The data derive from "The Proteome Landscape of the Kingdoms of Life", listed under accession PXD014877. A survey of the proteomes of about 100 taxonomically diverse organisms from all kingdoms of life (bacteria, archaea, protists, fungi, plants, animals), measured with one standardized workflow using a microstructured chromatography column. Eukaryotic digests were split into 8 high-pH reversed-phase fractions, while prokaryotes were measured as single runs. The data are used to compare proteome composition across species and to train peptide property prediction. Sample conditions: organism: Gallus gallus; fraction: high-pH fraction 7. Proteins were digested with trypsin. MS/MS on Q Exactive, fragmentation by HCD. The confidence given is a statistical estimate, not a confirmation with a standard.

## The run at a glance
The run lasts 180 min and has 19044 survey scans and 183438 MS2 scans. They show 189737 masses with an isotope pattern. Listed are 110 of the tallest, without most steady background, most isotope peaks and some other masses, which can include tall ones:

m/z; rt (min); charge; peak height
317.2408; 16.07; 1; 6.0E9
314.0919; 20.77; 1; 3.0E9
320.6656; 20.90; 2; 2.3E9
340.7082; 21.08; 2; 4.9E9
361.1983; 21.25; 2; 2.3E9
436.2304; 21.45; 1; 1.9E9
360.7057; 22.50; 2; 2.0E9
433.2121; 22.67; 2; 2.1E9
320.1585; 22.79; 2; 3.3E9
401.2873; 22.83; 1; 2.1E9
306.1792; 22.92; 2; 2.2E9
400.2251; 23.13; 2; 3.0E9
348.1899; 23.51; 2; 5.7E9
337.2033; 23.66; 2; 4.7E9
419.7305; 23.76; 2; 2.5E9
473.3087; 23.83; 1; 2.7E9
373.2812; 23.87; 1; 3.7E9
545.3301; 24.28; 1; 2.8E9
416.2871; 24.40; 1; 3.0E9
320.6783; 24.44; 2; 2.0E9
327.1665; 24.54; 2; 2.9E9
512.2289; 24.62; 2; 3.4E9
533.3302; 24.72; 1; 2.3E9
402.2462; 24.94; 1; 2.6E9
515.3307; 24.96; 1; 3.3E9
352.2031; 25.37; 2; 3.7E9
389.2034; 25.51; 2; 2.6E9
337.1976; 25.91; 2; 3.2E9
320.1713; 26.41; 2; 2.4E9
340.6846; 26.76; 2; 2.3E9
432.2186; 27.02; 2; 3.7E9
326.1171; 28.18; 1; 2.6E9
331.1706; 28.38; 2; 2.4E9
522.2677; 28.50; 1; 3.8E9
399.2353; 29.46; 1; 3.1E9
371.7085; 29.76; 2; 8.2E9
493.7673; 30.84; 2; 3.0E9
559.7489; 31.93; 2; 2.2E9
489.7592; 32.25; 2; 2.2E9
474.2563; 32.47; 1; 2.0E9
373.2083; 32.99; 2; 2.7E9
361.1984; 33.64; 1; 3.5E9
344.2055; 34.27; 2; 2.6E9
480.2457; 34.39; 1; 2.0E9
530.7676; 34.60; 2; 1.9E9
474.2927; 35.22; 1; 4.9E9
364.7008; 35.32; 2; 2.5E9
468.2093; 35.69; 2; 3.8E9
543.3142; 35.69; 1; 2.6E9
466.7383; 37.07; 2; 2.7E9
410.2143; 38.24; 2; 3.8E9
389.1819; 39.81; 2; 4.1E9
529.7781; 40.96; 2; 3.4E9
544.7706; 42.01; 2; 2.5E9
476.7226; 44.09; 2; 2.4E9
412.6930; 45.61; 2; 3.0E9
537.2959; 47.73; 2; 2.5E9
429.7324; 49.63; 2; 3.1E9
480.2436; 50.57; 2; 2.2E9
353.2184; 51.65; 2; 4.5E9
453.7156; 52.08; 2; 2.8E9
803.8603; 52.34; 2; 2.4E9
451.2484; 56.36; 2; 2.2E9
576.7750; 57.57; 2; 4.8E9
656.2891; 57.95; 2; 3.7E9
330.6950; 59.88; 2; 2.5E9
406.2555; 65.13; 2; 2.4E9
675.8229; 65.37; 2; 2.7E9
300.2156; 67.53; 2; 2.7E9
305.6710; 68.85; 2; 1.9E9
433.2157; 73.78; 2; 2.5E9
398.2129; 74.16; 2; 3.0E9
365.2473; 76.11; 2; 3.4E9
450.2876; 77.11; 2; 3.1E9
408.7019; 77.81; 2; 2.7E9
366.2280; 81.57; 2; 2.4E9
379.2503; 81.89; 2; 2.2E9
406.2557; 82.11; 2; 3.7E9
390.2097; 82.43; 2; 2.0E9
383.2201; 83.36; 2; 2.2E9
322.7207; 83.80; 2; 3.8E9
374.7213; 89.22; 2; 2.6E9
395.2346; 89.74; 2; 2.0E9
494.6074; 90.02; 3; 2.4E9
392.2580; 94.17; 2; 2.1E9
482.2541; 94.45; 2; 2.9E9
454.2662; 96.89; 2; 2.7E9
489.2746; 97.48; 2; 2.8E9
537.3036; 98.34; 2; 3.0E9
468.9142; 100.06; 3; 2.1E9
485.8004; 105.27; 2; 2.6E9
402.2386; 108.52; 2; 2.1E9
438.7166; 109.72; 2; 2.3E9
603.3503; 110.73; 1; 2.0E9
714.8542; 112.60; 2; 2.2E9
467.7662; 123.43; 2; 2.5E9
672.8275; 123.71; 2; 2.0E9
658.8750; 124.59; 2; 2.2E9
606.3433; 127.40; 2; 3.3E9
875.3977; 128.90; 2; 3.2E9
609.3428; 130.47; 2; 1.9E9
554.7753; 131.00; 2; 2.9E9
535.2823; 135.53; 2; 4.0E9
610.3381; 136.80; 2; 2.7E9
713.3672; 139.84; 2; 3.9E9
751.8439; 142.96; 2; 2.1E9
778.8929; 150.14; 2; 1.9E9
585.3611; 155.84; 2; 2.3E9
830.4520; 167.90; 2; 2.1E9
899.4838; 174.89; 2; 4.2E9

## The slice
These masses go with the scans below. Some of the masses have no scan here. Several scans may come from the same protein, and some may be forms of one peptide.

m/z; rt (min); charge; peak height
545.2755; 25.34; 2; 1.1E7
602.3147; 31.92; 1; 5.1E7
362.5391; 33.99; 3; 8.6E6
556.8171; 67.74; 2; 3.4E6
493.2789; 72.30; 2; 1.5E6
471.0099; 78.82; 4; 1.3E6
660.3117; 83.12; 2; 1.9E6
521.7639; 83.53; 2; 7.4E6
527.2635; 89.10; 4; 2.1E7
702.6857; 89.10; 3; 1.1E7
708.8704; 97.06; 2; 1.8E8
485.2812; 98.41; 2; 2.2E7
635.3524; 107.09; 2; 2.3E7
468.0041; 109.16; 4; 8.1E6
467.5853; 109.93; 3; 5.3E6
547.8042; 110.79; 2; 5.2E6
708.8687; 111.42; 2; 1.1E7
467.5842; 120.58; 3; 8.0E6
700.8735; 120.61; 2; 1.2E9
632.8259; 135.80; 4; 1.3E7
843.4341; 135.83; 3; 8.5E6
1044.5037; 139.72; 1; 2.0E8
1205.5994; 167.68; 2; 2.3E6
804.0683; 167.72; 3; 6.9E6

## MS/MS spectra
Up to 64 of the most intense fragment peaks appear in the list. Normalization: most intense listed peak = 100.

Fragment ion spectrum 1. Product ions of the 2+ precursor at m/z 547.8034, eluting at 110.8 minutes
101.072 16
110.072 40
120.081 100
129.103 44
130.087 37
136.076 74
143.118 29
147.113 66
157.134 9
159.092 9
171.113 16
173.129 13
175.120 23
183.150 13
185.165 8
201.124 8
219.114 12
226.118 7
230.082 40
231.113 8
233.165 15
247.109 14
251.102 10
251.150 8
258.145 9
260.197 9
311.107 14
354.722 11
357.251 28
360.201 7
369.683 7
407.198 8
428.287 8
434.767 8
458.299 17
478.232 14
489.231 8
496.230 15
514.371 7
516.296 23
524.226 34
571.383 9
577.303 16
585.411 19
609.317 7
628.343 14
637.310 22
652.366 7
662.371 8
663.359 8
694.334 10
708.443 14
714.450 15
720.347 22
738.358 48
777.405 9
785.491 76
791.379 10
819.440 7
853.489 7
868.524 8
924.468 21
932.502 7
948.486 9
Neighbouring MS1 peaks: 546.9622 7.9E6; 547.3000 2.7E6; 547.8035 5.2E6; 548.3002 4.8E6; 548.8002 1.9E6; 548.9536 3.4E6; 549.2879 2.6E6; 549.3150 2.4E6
Match: [-17.0265]-QFQHLTPIK (0.99)
Source protein: DNA damage-binding protein 2 (DDB2, Q5ZJL7)
Fragment annotation: 101.072 -> imm Q, 110.072 -> imm H, 120.081 -> imm F, 129.103 -> y_1-H2O, 130.087 -> y_1-NH3, 147.113 -> y_1, 231.113 -> a_2, 260.197 -> y_2, 354.722 -> y_6++, 357.251 -> y_3, 369.683 -> b_6++, 458.299 -> y_4, 496.230 -> a_4, 524.226 -> b_4, 571.383 -> y_5, 609.317 -> a_5, 637.310 -> b_5, 708.443 -> y_6, 720.347 -> b_6-H2O, 738.358 -> b_6

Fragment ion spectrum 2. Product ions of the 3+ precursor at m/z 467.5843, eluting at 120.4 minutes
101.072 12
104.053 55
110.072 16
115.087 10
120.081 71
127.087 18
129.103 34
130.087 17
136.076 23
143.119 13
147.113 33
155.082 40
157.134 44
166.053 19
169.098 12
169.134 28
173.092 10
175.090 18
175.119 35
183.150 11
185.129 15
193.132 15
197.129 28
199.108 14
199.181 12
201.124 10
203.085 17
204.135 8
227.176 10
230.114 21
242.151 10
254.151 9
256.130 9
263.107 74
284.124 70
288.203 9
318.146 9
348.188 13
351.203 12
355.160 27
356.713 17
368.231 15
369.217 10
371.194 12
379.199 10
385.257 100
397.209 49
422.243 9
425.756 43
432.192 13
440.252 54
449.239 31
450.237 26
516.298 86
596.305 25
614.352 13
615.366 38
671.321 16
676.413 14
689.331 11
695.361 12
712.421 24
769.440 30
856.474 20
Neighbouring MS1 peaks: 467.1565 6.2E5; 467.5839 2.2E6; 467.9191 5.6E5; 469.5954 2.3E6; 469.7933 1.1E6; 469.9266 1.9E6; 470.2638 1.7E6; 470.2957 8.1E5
Match: MATQLSGPVMPIR (0.99)
Source protein: Large ribosomal subunit protein eL13 (RPL13, P41125)
Fragment annotation: 101.072 -> imm Q, 104.053 -> imm M, 175.090 -> a_2, 175.119 -> y_1, 193.132 -> y_3++, 203.085 -> b_2, 254.151 -> int GPV, 288.203 -> y_2, 356.713 -> y_6++, 368.231 -> y_3-NH3, 385.257 -> y_3, 432.192 -> b_4, 516.298 -> y_4, 615.366 -> y_5, 671.321 -> b_7-H2O, 689.331 -> b_7, 712.421 -> y_6, 769.440 -> y_7, 856.474 -> y_8

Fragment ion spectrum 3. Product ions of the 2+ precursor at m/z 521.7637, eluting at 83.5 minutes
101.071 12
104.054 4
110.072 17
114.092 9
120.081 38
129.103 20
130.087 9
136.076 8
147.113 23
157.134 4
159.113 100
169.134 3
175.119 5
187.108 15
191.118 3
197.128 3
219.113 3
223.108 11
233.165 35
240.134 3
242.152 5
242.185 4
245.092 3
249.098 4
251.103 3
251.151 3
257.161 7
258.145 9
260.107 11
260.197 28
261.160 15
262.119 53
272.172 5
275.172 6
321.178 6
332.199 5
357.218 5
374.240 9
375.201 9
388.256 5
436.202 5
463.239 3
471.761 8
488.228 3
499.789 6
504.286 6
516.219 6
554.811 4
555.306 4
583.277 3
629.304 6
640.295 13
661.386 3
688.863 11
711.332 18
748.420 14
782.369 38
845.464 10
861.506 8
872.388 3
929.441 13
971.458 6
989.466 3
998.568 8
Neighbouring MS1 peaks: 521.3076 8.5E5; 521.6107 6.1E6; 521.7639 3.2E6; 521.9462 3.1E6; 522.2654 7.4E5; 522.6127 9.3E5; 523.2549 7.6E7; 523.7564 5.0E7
Match: IFAAGFDSSK (0.99)
Source protein: E3 ubiquitin-protein ligase pellino homolog 2 (PELI2, Q9HAT8, Homo sapiens)
Fragment annotation: 120.081 -> imm F, 129.103 -> y_1-H2O, 130.087 -> y_1-NH3, 147.113 -> y_1, 233.165 -> a_2, 261.160 -> b_2, 321.178 -> y_3, 332.199 -> b_3, 436.202 -> y_4, 583.277 -> y_5, 640.295 -> y_6, 711.332 -> y_7, 782.369 -> y_8, 929.441 -> y_9
Probable co-eluting peptide: SVSYQHLSSSVLQK (3+), giving 187.108 -> b_2, 275.172 -> y_2, 388.256 -> y_3, 661.386 -> y_6, 748.420 -> y_7, 861.506 -> y_8, 989.466 -> b_9, 998.568 -> y_9

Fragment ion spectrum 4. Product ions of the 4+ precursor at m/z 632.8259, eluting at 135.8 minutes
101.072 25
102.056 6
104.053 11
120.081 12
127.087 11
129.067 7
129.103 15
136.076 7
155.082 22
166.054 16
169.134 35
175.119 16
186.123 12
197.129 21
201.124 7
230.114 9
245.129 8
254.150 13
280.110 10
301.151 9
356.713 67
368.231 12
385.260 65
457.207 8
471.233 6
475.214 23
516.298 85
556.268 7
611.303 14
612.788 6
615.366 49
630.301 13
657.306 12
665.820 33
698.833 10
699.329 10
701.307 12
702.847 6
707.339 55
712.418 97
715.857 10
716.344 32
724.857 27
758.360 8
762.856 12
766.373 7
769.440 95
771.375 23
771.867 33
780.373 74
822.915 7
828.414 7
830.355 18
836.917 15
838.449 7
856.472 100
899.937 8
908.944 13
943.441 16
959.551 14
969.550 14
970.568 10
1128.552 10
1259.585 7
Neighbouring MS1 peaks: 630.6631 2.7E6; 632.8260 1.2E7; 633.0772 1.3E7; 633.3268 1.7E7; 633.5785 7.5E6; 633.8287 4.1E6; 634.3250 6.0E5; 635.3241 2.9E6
Against scan 2, the neutral mass is about 1127.54 Da heavier. Recurring here: that scan's y_1, y_3, y_4, y_5, y_6, y_6++, y_7 and y_8.
Match: KGDSSPEELK[+57.0215]MATQLSGPVMPIR (0.90)
Source protein: Large ribosomal subunit protein eL13 (RPL13, P41125)
Fragment annotation: 101.072 -> imm Q, 102.056 -> imm E, 104.053 -> imm M, 127.087 -> int GP-CO, 155.082 -> int GP, 169.134 -> int PV-CO, 175.119 -> y_1, 186.123 -> b_2, 197.129 -> int PV, 201.124 -> int LS, 230.114 -> int TQ, 254.150 -> int GPV, 301.151 -> b_3, 356.713 -> y_6++, 368.231 -> y_3-NH3, 385.260 -> y_3, 457.207 -> b_5-H2O, 475.214 -> b_5, 516.298 -> y_4, 556.268 -> b_10-NH3++, 615.366 -> y_5, 630.301 -> b_11++, 657.306 -> b_12-NH3++, 665.820 -> b_12++, 701.307 -> b_7, 707.339 -> b_13-H2O++, 712.418 -> y_6, 716.344 -> b_13++, 769.440 -> y_7, 771.375 -> b_14-H2O++, 771.867 -> b_14-NH3++, 780.373 -> b_14++, 830.355 -> b_8, 836.917 -> b_15++, 856.472 -> y_8, 899.937 -> b_17-H2O++, 908.944 -> b_17++, 943.441 -> b_9, 969.550 -> y_9, 1128.552 -> b_10, 1259.585 -> b_11

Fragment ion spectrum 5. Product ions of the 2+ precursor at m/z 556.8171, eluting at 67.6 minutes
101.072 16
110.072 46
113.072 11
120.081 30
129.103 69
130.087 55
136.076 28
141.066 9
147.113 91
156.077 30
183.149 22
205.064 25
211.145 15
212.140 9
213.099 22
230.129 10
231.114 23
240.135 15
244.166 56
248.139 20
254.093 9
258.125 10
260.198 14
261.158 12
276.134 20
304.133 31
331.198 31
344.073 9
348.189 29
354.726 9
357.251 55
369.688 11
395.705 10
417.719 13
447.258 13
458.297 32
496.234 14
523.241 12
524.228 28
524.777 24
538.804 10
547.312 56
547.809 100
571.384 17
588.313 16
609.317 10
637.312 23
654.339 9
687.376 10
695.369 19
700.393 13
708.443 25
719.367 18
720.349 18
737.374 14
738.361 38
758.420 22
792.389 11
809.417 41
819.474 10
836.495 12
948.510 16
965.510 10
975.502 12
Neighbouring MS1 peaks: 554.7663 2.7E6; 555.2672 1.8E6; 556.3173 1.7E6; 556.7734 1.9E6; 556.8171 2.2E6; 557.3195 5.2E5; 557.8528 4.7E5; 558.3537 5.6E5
Match: QFQHLTPIK selected as M+1 (0.99)
Source protein: DNA damage-binding protein 2 (DDB2, Q5ZJL7)
Fragment annotation: 101.072 -> a_1, 110.072 -> imm H, 120.081 -> imm F, 129.103 -> y_1-H2O, 130.087 -> y_1-NH3, 147.113 -> y_1, 183.149 -> int PI-CO, 211.145 -> int PI, 248.139 -> a_2, 258.125 -> b_2-H2O, 260.198 -> y_2, 276.134 -> b_2, 354.726 -> y_6++, 357.251 -> y_3, 369.688 -> b_6-NH3++, 417.719 -> b_7-H2O++, 458.297 -> y_4, 523.241 -> b_4-H2O, 524.228 -> b_4-NH3, 547.312 -> parent-H2O++, 547.809 -> parent-NH3++, 571.384 -> y_5, 637.312 -> b_5-NH3, 654.339 -> b_5, 708.443 -> y_6, 737.374 -> b_6-H2O, 738.361 -> b_6-NH3, 819.474 -> y_7-NH3, 836.495 -> y_7, 948.510 -> b_8-NH3, 965.510 -> b_8

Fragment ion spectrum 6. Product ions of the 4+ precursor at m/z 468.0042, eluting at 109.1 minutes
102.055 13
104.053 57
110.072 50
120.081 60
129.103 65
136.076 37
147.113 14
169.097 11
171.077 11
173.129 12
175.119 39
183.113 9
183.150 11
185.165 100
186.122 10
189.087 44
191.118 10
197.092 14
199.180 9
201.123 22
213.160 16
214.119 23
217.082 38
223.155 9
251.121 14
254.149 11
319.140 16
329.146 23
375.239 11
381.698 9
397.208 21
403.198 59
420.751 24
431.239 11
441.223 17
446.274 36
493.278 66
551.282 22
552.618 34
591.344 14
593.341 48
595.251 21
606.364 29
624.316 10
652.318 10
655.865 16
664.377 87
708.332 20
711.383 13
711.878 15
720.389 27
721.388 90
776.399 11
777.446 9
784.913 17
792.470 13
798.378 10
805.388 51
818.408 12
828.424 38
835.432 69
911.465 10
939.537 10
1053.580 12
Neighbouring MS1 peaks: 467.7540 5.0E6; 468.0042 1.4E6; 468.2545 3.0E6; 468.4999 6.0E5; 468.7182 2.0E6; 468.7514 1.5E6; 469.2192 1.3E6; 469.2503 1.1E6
Match: VISEEEKNFKAFASLR selected as M+1 (0.99)
Source protein: Large ribosomal subunit protein eL13 (RPL13, P41125)
Fragment annotation: 102.055 -> imm E, 120.081 -> imm F, 175.119 -> y_1, 185.165 -> a_2, 213.160 -> b_2, 375.239 -> y_3, 446.274 -> y_4, 552.618 -> y_14+++, 591.344 -> y_10++, 593.341 -> y_5, 655.865 -> y_11++, 664.377 -> y_6, 711.383 -> y_12-H2O++, 711.878 -> b_12++, 720.389 -> y_12++, 776.399 -> y_13-NH3++, 784.913 -> y_13++, 792.470 -> y_7, 798.378 -> b_7-NH3, 828.424 -> y_14++, 939.537 -> y_8, 1053.580 -> y_9

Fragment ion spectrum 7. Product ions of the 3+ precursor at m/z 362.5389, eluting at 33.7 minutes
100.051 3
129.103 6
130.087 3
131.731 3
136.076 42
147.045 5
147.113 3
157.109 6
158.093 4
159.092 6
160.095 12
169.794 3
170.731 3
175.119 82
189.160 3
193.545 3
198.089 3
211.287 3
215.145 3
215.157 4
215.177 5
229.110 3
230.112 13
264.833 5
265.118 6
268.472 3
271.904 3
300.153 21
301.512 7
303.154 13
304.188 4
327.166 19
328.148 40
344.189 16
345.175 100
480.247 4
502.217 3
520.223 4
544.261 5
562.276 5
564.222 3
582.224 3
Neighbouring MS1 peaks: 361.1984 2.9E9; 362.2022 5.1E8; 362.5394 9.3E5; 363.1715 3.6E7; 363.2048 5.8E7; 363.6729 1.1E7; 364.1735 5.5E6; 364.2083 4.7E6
Match: unassigned

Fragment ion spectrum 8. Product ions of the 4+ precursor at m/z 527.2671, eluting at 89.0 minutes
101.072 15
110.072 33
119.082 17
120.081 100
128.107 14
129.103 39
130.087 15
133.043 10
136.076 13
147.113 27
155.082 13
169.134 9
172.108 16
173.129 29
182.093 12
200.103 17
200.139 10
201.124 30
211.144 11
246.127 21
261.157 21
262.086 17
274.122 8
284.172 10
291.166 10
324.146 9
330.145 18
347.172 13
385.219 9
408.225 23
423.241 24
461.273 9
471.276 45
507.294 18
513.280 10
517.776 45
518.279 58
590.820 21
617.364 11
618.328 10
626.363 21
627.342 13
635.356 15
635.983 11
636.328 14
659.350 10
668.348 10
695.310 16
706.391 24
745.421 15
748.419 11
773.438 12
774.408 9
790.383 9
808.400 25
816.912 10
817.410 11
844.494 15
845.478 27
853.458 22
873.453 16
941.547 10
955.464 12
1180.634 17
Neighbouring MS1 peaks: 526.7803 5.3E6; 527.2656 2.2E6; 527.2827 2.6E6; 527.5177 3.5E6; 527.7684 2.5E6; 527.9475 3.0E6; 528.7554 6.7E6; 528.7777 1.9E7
Match: VTC[+57.0215]LEWHPTHPSTVAVGSK (0.99)
Source protein: DNA damage-binding protein 2 (DDB2, Q5ZJL7)
Fragment annotation: 110.072 -> imm H, 129.103 -> y_1-H2O, 130.087 -> y_1-NH3, 133.043 -> imm C(cam), 147.113 -> y_1, 173.129 -> a_2, 201.124 -> b_2, 291.166 -> y_3, 423.241 -> y_9++, 461.273 -> y_5, 590.820 -> y_12++, 635.983 -> y_17+++, 659.350 -> y_13++, 748.419 -> y_8, 808.400 -> y_15-NH3++, 816.912 -> y_15++, 817.410 -> y_15++ isotope, 845.478 -> y_9, 873.453 -> y_16++, 1180.634 -> y_12

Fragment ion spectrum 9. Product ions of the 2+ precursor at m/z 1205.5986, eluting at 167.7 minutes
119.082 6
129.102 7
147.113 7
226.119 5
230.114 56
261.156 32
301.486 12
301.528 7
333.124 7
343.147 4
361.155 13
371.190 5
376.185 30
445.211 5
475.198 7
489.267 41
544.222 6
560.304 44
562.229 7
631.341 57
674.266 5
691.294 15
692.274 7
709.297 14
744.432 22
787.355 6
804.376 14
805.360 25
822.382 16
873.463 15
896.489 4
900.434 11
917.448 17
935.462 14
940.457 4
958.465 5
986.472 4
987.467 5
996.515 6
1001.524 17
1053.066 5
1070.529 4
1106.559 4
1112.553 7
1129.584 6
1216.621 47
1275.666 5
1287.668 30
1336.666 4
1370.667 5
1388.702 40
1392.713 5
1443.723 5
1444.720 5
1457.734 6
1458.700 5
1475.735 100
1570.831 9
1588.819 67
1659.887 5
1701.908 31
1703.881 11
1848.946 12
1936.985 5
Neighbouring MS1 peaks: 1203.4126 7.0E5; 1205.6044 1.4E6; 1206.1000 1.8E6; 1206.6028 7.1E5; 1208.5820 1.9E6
Match: TQMNSFLLSTASQQEIAALDNK (0.99)
Source protein: SWI/SNF related BAF chromatin remodeling complex subunit D1 (SMARCD1, A0A1D5PSH3)
Fragment annotation: 129.102 -> y_1-H2O, 147.113 -> y_1, 230.114 -> b_2, 261.156 -> y_2, 333.124 -> int MNS, 343.147 -> b_3-H2O, 361.155 -> b_3, 371.190 -> int QEI, 376.185 -> y_3, 475.198 -> b_4, 489.267 -> y_4, 544.222 -> b_5-H2O, 560.304 -> y_5, 562.229 -> b_5, 631.341 -> y_6, 691.294 -> b_6-H2O, 692.274 -> b_6-NH3, 709.297 -> b_6, 744.432 -> y_7, 804.376 -> b_7-H2O, 805.360 -> b_7-NH3, 822.382 -> b_7, 873.463 -> y_8, 917.448 -> b_8-H2O, 935.462 -> b_8, 1001.524 -> y_9, 1112.553 -> y_10-NH3, 1129.584 -> y_10, 1216.621 -> y_11, 1388.702 -> y_13, 1457.734 -> y_14-H2O, 1458.700 -> y_14-NH3, 1475.735 -> y_14, 1588.819 -> y_15, 1701.908 -> y_16

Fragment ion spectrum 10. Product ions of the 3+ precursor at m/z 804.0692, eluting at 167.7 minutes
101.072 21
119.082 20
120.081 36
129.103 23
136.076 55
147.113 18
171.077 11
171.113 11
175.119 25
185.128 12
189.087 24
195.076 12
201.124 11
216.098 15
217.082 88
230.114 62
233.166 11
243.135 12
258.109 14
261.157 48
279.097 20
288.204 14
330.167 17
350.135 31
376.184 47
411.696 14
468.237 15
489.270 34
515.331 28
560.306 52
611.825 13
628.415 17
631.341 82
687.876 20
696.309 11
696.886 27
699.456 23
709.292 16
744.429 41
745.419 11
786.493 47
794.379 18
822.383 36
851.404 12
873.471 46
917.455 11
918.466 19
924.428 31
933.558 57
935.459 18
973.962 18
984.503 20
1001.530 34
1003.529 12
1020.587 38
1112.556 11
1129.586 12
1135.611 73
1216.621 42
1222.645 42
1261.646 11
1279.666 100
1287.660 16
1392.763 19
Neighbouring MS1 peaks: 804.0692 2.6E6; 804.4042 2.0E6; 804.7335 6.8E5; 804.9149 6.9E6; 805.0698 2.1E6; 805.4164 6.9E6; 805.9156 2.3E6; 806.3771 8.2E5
Same neutral mass as scan 9, in a different charge state and at about the same time. Shared peaks include that scan's y_4, y_5, y_6, y_7, y_8, y_9, y_10 and y_11.
Match: TQMNSFLLSTASQQEIAALDNK (0.99)
Source protein: SWI/SNF related BAF chromatin remodeling complex subunit D1 (SMARCD1, A0A1D5PSH3)
Fragment annotation: 101.072 -> imm Q, 120.081 -> imm F, 129.103 -> y_1-H2O, 147.113 -> y_1, 230.114 -> b_2, 261.157 -> y_2, 376.184 -> y_3, 489.270 -> y_4, 560.306 -> y_5, 631.341 -> y_6, 744.429 -> y_7, 822.383 -> b_7, 873.471 -> y_8, 917.455 -> b_8-H2O, 984.503 -> y_9-NH3, 1001.530 -> y_9, 1112.556 -> y_10-NH3, 1129.586 -> y_10, 1216.621 -> y_11, 1287.660 -> y_12

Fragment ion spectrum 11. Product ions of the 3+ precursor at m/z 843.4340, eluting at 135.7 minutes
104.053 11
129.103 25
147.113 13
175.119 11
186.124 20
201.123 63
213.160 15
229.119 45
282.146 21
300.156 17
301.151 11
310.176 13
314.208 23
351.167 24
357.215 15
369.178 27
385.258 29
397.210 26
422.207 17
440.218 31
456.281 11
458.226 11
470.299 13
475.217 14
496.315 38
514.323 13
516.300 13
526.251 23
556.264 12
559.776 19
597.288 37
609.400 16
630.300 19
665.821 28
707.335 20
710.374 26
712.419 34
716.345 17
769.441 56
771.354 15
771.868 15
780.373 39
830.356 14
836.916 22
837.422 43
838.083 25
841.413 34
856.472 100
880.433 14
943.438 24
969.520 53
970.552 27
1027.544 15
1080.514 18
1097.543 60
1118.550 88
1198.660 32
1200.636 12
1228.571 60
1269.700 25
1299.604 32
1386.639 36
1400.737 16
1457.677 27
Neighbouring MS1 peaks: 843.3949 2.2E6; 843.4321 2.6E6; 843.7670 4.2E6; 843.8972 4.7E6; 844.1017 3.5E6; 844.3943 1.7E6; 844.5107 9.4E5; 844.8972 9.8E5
The same neutral mass as scan 4, in a different charge state and at about the same time. The peaks in common include scan 4's b_14++, b_15++, y_1, y_3, y_4, y_6, y_7 and y_8.
Match: KGDSSPEELK[+57.0215]MATQLSGPVMPIR (0.90)
Source protein: Large ribosomal subunit protein eL13 (RPL13, P41125)
Fragment annotation: 104.053 -> imm M, 175.119 -> y_1, 186.124 -> b_2, 301.151 -> b_3, 385.258 -> y_3, 475.217 -> b_5, 516.300 -> y_4, 556.264 -> b_10-NH3++, 630.300 -> b_11++, 665.821 -> b_12++, 707.335 -> b_13-H2O++, 712.419 -> y_6, 716.345 -> b_13++, 769.441 -> y_7, 780.373 -> b_14++, 830.356 -> b_8, 836.916 -> b_15++, 837.422 -> b_15++ isotope, 856.472 -> y_8, 880.433 -> b_16++, 943.438 -> b_9, 1027.544 -> y_18++, 1198.660 -> y_11, 1269.700 -> y_12, 1400.737 -> y_13

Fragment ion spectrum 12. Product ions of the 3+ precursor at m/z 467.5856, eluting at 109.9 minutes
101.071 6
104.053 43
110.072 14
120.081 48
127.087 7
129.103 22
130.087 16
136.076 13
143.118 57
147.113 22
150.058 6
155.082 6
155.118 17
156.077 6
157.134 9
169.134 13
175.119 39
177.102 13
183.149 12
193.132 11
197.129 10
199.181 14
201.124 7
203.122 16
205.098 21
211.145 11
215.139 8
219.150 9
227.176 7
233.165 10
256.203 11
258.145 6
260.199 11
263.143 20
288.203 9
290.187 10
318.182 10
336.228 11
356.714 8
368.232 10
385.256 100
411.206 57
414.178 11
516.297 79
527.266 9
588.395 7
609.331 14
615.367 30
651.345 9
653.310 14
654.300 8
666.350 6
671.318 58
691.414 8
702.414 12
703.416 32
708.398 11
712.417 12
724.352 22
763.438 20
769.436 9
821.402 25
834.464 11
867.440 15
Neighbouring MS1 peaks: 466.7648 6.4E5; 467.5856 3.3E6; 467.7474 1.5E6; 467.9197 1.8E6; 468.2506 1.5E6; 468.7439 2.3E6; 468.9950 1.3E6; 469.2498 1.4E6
The same precursor as scan 2, but 11 min earlier. The peaks in common include scan 2's y_2, y_3, y_3++, y_4, y_5, y_6, y_6++ and y_7.
Match: MATQLSGPVMPIR (0.99)
Source protein: Large ribosomal subunit protein eL13 (RPL13, P41125)
Fragment annotation: 101.071 -> imm Q, 104.053 -> imm M, 175.119 -> y_1, 193.132 -> y_3++, 258.145 -> int LSG, 288.203 -> y_2, 356.714 -> y_6++, 368.232 -> y_3-NH3, 385.256 -> y_3, 414.178 -> b_4-H2O, 516.297 -> y_4, 527.266 -> b_5-H2O, 615.367 -> y_5, 671.318 -> b_7-H2O, 712.417 -> y_6, 769.436 -> y_7, 867.440 -> b_9-H2O

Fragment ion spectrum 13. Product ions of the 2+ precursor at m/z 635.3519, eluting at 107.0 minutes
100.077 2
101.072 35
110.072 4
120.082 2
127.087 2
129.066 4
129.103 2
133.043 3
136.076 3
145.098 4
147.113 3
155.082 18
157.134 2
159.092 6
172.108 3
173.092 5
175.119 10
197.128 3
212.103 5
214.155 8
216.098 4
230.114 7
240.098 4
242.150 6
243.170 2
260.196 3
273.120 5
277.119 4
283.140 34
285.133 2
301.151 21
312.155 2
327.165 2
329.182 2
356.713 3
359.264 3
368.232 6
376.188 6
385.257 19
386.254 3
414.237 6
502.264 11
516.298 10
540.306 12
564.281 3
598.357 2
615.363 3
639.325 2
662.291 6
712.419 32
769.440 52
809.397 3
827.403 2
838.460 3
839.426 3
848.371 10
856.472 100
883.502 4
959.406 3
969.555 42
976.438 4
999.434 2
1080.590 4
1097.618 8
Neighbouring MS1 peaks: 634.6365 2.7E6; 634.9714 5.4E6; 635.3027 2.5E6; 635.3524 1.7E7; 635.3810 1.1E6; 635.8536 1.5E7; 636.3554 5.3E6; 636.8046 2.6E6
Compared with scan 2, this peptide measures about 131.04 Da lighter. Recurring here: that scan's y_1, y_3, y_4, y_5, y_6, y_6++, y_7 and y_8. Moved by the same mass: that scan's b_4 to 301.151 (b_3 here).
Match: ATQLSGPVMPIR (0.99)
Source protein: Large ribosomal subunit protein eL13 (RPL13, P41125)
Fragment annotation: 101.072 -> imm Q, 145.098 -> a_2, 155.082 -> b_2-H2O, 173.092 -> b_2, 175.119 -> y_1, 197.128 -> int PV, 212.103 -> int TQ-H2O, 214.155 -> int QL-CO, 230.114 -> int TQ, 242.150 -> int QL, 283.140 -> b_3-H2O, 301.151 -> b_3, 329.182 -> int QLS, 356.713 -> y_6++, 368.232 -> y_3-NH3, 385.257 -> y_3, 414.237 -> b_4, 516.298 -> y_4, 540.306 -> y_10-H2O++, 615.363 -> y_5, 712.419 -> y_6, 769.440 -> y_7, 838.460 -> y_8-H2O, 856.472 -> y_8, 969.555 -> y_9, 1080.590 -> y_10-NH3, 1097.618 -> y_10

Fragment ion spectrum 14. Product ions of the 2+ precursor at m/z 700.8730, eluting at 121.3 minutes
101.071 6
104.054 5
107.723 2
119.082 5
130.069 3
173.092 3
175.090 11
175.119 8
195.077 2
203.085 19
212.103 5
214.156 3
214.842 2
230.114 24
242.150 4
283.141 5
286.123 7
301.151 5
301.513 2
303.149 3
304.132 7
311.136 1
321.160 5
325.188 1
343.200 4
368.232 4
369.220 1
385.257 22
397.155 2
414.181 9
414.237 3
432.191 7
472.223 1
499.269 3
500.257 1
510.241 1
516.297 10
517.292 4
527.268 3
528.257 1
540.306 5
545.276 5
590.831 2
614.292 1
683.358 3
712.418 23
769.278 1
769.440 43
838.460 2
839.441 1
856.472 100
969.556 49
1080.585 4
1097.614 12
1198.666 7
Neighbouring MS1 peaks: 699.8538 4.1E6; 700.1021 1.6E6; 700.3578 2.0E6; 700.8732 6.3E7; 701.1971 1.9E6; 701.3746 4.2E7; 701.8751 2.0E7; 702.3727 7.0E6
The same neutral mass as scan 2, at another charge. Recurring here: that scan's b_2, b_4, y_1, y_3, y_4, y_6, y_7 and y_8.
Match: MATQLSGPVMPIR (0.99)
Source protein: Large ribosomal subunit protein eL13 (RPL13, P41125)
Fragment annotation: 101.071 -> imm Q, 104.054 -> imm M, 173.092 -> int AT, 175.090 -> a_2, 175.119 -> y_1, 203.085 -> b_2, 212.103 -> int TQ-H2O, 214.156 -> int QL-CO, 230.114 -> int TQ, 242.150 -> int QL, 283.141 -> int ATQ-H2O, 286.123 -> b_3-H2O, 301.151 -> int ATQ, 304.132 -> b_3, 325.188 -> int TQL-H2O, 343.200 -> int TQL, 368.232 -> y_3-NH3, 385.257 -> y_3, 414.181 -> b_4-H2O, 414.237 -> int ATQL, 432.191 -> b_4, 499.269 -> y_4-NH3, 516.297 -> y_4, 527.268 -> b_5-H2O, 540.306 -> y_10-H2O++, 545.276 -> b_5, 590.831 -> y_11-H2O++, 614.292 -> b_6-H2O, 712.418 -> y_6, 769.440 -> y_7, 838.460 -> y_8-H2O, 839.441 -> y_8-NH3, 856.472 -> y_8, 969.556 -> y_9, 1080.585 -> y_10-NH3, 1097.614 -> y_10, 1198.666 -> y_11

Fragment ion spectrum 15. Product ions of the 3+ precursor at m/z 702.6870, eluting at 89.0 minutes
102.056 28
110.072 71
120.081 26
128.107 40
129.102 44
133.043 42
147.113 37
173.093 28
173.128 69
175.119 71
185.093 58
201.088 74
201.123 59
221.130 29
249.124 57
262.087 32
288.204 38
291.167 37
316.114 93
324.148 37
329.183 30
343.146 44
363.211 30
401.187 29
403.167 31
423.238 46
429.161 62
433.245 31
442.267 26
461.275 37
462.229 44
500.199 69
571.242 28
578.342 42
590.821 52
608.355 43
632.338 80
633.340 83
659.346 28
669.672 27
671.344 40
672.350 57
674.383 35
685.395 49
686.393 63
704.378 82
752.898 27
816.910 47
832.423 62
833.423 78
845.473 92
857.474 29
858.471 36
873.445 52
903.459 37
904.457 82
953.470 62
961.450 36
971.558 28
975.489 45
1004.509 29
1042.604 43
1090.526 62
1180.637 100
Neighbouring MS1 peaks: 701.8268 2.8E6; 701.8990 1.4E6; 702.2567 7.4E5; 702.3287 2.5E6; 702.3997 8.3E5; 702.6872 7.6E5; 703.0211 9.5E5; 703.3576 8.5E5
The same neutral mass as scan 8, in a different charge state and at about the same time. Shared peaks include that scan's y_5, y_9, y_9++, y_12, y_12++, y_13++, y_15++ and y_16++.
Match: VTC[+57.0215]LEWHPTHPSTVAVGSK (0.99)
Source protein: DNA damage-binding protein 2 (DDB2, Q5ZJL7)
Fragment annotation: 102.056 -> imm E, 110.072 -> imm H, 129.102 -> y_1-H2O, 133.043 -> imm C(cam), 147.113 -> y_1, 173.128 -> a_2, 201.123 -> b_2, 291.167 -> y_3, 343.146 -> b_3-H2O, 403.167 -> int C[+57.0215]LE, 423.238 -> y_9++, 461.275 -> y_5, 590.821 -> y_12++, 659.346 -> y_13++, 816.910 -> y_15++, 845.473 -> y_9, 873.445 -> y_16++, 953.470 -> y_17++, 1180.637 -> y_12

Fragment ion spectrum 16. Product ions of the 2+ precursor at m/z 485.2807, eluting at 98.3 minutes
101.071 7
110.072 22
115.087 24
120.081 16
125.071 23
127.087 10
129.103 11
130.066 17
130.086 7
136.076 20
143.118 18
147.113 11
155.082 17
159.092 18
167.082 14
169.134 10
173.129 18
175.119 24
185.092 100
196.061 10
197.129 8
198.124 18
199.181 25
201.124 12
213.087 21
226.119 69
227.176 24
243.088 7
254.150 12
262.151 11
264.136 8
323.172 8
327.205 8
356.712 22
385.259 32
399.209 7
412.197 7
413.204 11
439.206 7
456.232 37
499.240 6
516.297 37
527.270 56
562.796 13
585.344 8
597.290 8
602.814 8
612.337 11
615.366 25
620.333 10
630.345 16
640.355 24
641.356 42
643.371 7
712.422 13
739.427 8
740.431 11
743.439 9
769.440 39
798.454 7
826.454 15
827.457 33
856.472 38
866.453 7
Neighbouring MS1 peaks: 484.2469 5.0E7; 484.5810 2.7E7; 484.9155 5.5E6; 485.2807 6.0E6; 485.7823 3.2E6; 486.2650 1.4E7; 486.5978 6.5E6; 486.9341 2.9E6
Against scan 13, the neutral mass is about 300.14 Da lighter. The peaks in common include that scan's y_1, y_3, y_4, y_5, y_6, y_6++, y_7 and y_8.
Match: LSGPVMPIR (0.99)
Source protein: Large ribosomal subunit protein eL13 (RPL13, P41125)
Fragment annotation: 173.129 -> a_2, 175.119 -> y_1, 201.124 -> b_2, 254.150 -> int GPV, 356.712 -> y_6++, 385.259 -> y_3, 516.297 -> y_4, 615.366 -> y_5, 712.422 -> y_6, 769.440 -> y_7, 856.472 -> y_8

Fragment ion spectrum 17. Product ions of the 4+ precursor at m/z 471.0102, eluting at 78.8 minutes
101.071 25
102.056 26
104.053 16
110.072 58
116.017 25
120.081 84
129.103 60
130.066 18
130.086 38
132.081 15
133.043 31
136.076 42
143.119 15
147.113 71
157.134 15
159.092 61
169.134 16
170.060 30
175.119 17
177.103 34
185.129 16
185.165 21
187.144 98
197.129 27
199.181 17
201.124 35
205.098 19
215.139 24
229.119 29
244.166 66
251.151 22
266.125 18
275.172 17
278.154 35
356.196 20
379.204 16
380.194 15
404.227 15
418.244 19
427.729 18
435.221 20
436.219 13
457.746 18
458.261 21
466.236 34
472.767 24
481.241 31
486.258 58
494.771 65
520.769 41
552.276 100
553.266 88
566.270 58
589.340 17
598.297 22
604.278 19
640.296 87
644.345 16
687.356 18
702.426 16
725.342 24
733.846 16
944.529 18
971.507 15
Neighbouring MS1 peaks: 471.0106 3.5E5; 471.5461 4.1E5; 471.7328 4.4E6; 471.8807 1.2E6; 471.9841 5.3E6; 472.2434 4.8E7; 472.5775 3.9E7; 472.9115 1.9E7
Match: IHETIETINQLK[+57.0215]TQR (0.40) / none of these (0.60)
Source protein: SWI/SNF related BAF chromatin remodeling complex subunit D1 (SMARCD1, A0A1D5PSH3), if the peptide is right
Fragment annotation: 101.071 -> imm Q, 102.056 -> imm E, 110.072 -> imm H, 175.119 -> y_1, 251.151 -> b_2, 380.194 -> b_3, 404.227 -> y_3, 472.767 -> y_7++, 481.241 -> b_4, 589.340 -> y_4, 702.426 -> y_5, 944.529 -> y_7

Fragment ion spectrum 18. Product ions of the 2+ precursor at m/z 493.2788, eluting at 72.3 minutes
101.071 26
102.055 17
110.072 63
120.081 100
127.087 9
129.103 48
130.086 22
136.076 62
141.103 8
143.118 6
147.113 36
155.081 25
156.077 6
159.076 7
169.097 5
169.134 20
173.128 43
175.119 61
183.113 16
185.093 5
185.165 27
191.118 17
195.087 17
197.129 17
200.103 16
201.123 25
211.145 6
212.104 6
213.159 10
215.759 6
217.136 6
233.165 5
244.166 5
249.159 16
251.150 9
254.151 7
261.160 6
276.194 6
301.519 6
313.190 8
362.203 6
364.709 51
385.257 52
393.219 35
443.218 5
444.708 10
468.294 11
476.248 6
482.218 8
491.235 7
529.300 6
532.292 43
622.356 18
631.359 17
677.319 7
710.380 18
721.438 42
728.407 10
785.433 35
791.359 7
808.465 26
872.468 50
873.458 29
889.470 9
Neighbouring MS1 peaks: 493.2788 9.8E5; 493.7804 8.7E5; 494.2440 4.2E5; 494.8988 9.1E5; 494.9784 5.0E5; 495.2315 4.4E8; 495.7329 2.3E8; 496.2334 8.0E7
Compared with scan 16, this peptide measures about 16.00 Da heavier. Recurring here: that scan's b_2, y_1 and y_3. Shifted by that mass, divided by the ion's charge: scan 16's y_4 to 532.292, y_5 to 631.359, y_6 to 728.407, y_6++ to 364.709, y_7 to 785.433.
Match: LSGPVM[+15.9949]PIR (0.99)
Source protein: Large ribosomal subunit protein eL13 (RPL13, P41125)
Fragment annotation: 173.128 -> a_2, 175.119 -> y_1, 183.113 -> b_2-H2O, 201.123 -> b_2, 254.151 -> int GPV, 364.709 -> y_6++, 385.257 -> y_3, 393.219 -> y_7++, 468.294 -> y_4-CH4SO, 532.292 -> y_4, 631.359 -> y_5, 721.438 -> y_7-CH4SO, 728.407 -> y_6, 785.433 -> y_7, 808.465 -> y_8-CH4SO, 872.468 -> y_8

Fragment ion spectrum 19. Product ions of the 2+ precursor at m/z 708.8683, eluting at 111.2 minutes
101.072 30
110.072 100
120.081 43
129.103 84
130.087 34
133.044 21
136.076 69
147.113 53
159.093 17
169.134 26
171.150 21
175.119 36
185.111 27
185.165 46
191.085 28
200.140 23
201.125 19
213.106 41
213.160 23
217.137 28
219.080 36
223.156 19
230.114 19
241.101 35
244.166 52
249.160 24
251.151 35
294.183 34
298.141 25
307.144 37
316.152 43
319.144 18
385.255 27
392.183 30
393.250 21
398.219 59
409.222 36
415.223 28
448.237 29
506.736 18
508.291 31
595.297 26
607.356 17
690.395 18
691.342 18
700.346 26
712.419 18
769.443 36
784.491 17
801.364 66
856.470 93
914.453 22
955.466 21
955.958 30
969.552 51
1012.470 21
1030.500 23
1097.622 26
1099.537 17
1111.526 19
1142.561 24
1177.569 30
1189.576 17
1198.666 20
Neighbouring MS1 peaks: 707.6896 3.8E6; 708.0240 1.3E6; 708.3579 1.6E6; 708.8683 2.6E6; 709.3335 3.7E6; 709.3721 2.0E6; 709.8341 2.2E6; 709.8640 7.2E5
Compared with scan 12, the neutral mass is about 15.99 Da heavier. The peaks in common include scan 12's y_1, y_3, y_6 and y_7.
Match: M[+15.9949]ATQLSGPVMPIR (0.99)
Source protein: Large ribosomal subunit protein eL13 (RPL13, P41125)
Fragment annotation: 101.072 -> imm Q, 175.119 -> y_1, 191.085 -> a_2, 219.080 -> b_2, 385.255 -> y_3, 700.346 -> parent-NH3++, 712.419 -> y_6, 769.443 -> y_7, 856.470 -> y_8, 969.552 -> y_9, 1097.622 -> y_10, 1111.526 -> b_11-H2O, 1198.666 -> y_11
Probable co-eluting peptide: YIDILPYDHNR (2+), giving 392.183 -> b_3, 801.364 -> y_6, 914.453 -> y_7, 1142.561 -> y_9

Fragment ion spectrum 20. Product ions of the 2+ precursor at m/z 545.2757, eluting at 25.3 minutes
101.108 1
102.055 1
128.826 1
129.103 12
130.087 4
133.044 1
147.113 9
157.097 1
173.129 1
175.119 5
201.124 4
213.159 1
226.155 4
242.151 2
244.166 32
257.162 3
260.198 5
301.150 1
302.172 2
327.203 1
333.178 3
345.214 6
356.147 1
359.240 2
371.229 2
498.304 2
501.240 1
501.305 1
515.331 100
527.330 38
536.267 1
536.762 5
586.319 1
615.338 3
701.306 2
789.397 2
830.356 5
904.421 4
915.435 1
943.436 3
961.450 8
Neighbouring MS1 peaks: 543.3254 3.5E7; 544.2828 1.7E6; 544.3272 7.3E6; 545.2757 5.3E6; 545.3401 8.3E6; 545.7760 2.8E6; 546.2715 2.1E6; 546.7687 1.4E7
Relative to scan 4, the neutral mass is about 1438.74 Da lighter. The peaks in common include scan 4's b_3, b_7, b_8 and b_9.
Match: KGDSSPEELK (0.99)
Source protein: Large ribosomal subunit protein eL13 (RPL13, P41125)
Fragment annotation: 101.108 -> a_1, 102.055 -> imm E, 129.103 -> y_1-H2O, 130.087 -> y_1-NH3, 147.113 -> y_1, 260.198 -> y_2, 301.150 -> b_3, 371.229 -> y_3-H2O, 536.267 -> parent-H2O++, 536.762 -> parent-NH3++, 615.338 -> y_5, 701.306 -> b_7, 789.397 -> y_7, 830.356 -> b_8, 904.421 -> y_8, 943.436 -> b_9, 961.450 -> y_9

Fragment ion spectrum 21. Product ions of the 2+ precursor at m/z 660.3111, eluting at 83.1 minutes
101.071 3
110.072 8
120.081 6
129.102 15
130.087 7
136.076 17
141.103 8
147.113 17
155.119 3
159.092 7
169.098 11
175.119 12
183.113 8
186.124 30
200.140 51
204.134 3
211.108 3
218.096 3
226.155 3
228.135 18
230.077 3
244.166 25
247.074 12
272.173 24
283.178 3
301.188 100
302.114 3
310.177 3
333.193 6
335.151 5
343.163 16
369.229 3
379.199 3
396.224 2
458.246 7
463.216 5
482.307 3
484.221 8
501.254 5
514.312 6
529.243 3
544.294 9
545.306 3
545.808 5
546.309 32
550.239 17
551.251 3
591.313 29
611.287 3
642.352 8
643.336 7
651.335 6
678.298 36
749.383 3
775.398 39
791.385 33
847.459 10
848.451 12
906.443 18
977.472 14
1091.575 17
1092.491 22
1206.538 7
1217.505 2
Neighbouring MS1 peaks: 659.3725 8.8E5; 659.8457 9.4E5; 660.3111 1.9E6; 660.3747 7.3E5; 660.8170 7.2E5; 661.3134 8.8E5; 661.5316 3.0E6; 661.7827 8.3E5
Match: INDWLQSQC[+57.0215]R (0.99)
Source protein: SWI/SNF related BAF chromatin remodeling complex subunit D1 (SMARCD1, A0A1D5PSH3)
Fragment annotation: 101.071 -> imm Q, 159.092 -> imm W, 175.119 -> y_1, 200.140 -> a_2, 211.108 -> b_2-NH3, 228.135 -> b_2, 335.151 -> y_2, 343.163 -> b_3, 529.243 -> b_4, 550.239 -> y_4, 678.298 -> y_5, 791.385 -> y_6, 977.472 -> y_7, 1092.491 -> y_8, 1206.538 -> y_9

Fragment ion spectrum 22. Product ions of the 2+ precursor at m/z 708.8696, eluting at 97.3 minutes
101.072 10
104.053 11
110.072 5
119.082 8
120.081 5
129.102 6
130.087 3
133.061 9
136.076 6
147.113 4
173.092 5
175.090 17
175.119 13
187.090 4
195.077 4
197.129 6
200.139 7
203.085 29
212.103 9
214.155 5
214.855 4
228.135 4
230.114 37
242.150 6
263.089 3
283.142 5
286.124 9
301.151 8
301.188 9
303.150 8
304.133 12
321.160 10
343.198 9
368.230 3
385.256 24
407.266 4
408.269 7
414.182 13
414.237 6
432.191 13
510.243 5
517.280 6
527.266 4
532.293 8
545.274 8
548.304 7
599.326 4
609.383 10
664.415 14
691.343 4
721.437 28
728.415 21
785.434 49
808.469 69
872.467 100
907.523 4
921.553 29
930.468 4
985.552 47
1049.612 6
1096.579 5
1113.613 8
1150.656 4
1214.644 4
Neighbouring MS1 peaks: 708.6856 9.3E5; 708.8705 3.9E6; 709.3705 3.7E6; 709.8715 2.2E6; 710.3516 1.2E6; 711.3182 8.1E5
Against scan 12, the neutral mass is about 15.99 Da heavier. Recurring here: that scan's y_1 and y_3. Shifted by that mass: that scan's y_4 to 532.293, y_6 to 728.415, y_7 to 785.434.
Match: MATQLSGPVM[+15.9949]PIR (0.99)
Source protein: Large ribosomal subunit protein eL13 (RPL13, P41125)
Fragment annotation: 101.072 -> imm Q, 104.053 -> imm M, 173.092 -> int AT, 175.090 -> a_2, 175.119 -> y_1, 197.129 -> int PV, 203.085 -> b_2, 212.103 -> int TQ-H2O, 214.155 -> int QL-CO, 230.114 -> int TQ, 242.150 -> int QL, 283.142 -> int ATQ-H2O, 286.124 -> b_3-H2O, 301.151 -> int ATQ, 304.133 -> b_3, 343.198 -> int TQL, 368.230 -> y_3-NH3, 385.256 -> y_3, 414.182 -> b_4-H2O, 414.237 -> int ATQL, 432.191 -> b_4, 517.280 -> a_5, 527.266 -> b_5-H2O, 532.293 -> y_4, 545.274 -> b_5, 548.304 -> y_10-H2O++, 664.415 -> y_6-CH4SO, 721.437 -> y_7-CH4SO, 728.415 -> y_6, 785.434 -> y_7, 808.469 -> y_8-CH4SO, 872.467 -> y_8, 921.553 -> y_9-CH4SO, 985.552 -> y_9, 1049.612 -> y_10-CH4SO, 1096.579 -> y_10-NH3, 1113.613 -> y_10, 1150.656 -> y_11-CH4SO

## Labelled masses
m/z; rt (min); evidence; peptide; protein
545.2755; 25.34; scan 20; KGDSSPEELK; RPL13
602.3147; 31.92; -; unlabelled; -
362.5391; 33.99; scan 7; unlabelled; -
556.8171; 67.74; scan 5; QFQHLTPIK selected as M+1; DDB2
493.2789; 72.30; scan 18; LSGPVM[+15.9949]PIR; RPL13
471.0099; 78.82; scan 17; IHETIETINQLK[+57.0215]TQR (only a guess); SMARCD1, if the peptide is right
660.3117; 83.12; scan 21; INDWLQSQC[+57.0215]R; SMARCD1
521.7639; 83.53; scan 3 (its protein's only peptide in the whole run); IFAAGFDSSK; PELI2 (rests on one peptide)
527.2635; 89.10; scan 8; VTC[+57.0215]LEWHPTHPSTVAVGSK; DDB2
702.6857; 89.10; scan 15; VTC[+57.0215]LEWHPTHPSTVAVGSK; DDB2
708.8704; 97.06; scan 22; MATQLSGPVM[+15.9949]PIR; RPL13
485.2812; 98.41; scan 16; LSGPVMPIR; RPL13
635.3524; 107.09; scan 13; ATQLSGPVMPIR; RPL13
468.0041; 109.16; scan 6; VISEEEKNFKAFASLR selected as M+1; RPL13
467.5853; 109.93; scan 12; MATQLSGPVMPIR; RPL13
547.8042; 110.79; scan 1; [-17.0265]-QFQHLTPIK; DDB2
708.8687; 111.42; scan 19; M[+15.9949]ATQLSGPVMPIR; RPL13
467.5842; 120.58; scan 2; MATQLSGPVMPIR; RPL13
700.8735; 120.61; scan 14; MATQLSGPVMPIR; RPL13
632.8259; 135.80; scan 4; KGDSSPEELK[+57.0215]MATQLSGPVMPIR; RPL13
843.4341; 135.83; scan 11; KGDSSPEELK[+57.0215]MATQLSGPVMPIR; RPL13
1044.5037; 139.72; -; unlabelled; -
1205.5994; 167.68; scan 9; TQMNSFLLSTASQQEIAALDNK; SMARCD1
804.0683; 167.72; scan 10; TQMNSFLLSTASQQEIAALDNK; SMARCD1

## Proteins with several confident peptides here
- Scans 1, 5, 8 and 15: 2 peptides of DNA damage-binding protein 2 (DDB2, Q5ZJL7). These scans cover residues 127-145 and 354-362 of its 507 residues.
- Scans 2, 4, 6, 11, 12, 13, 14, 16, 18, 19, 20 and 22: 6 peptides of Large ribosomal subunit protein eL13 (RPL13, P41125). These scans cover residues 136-158 and 168-183 of its 211 residues.
- Scans 9, 10 and 21: 2 peptides of SWI/SNF related BAF chromatin remodeling complex subunit D1 (SMARCD1, A0A1D5PSH3). These scans cover residues 446-467 and 496-505 of its 559 residues. Scan 17 may belong here too.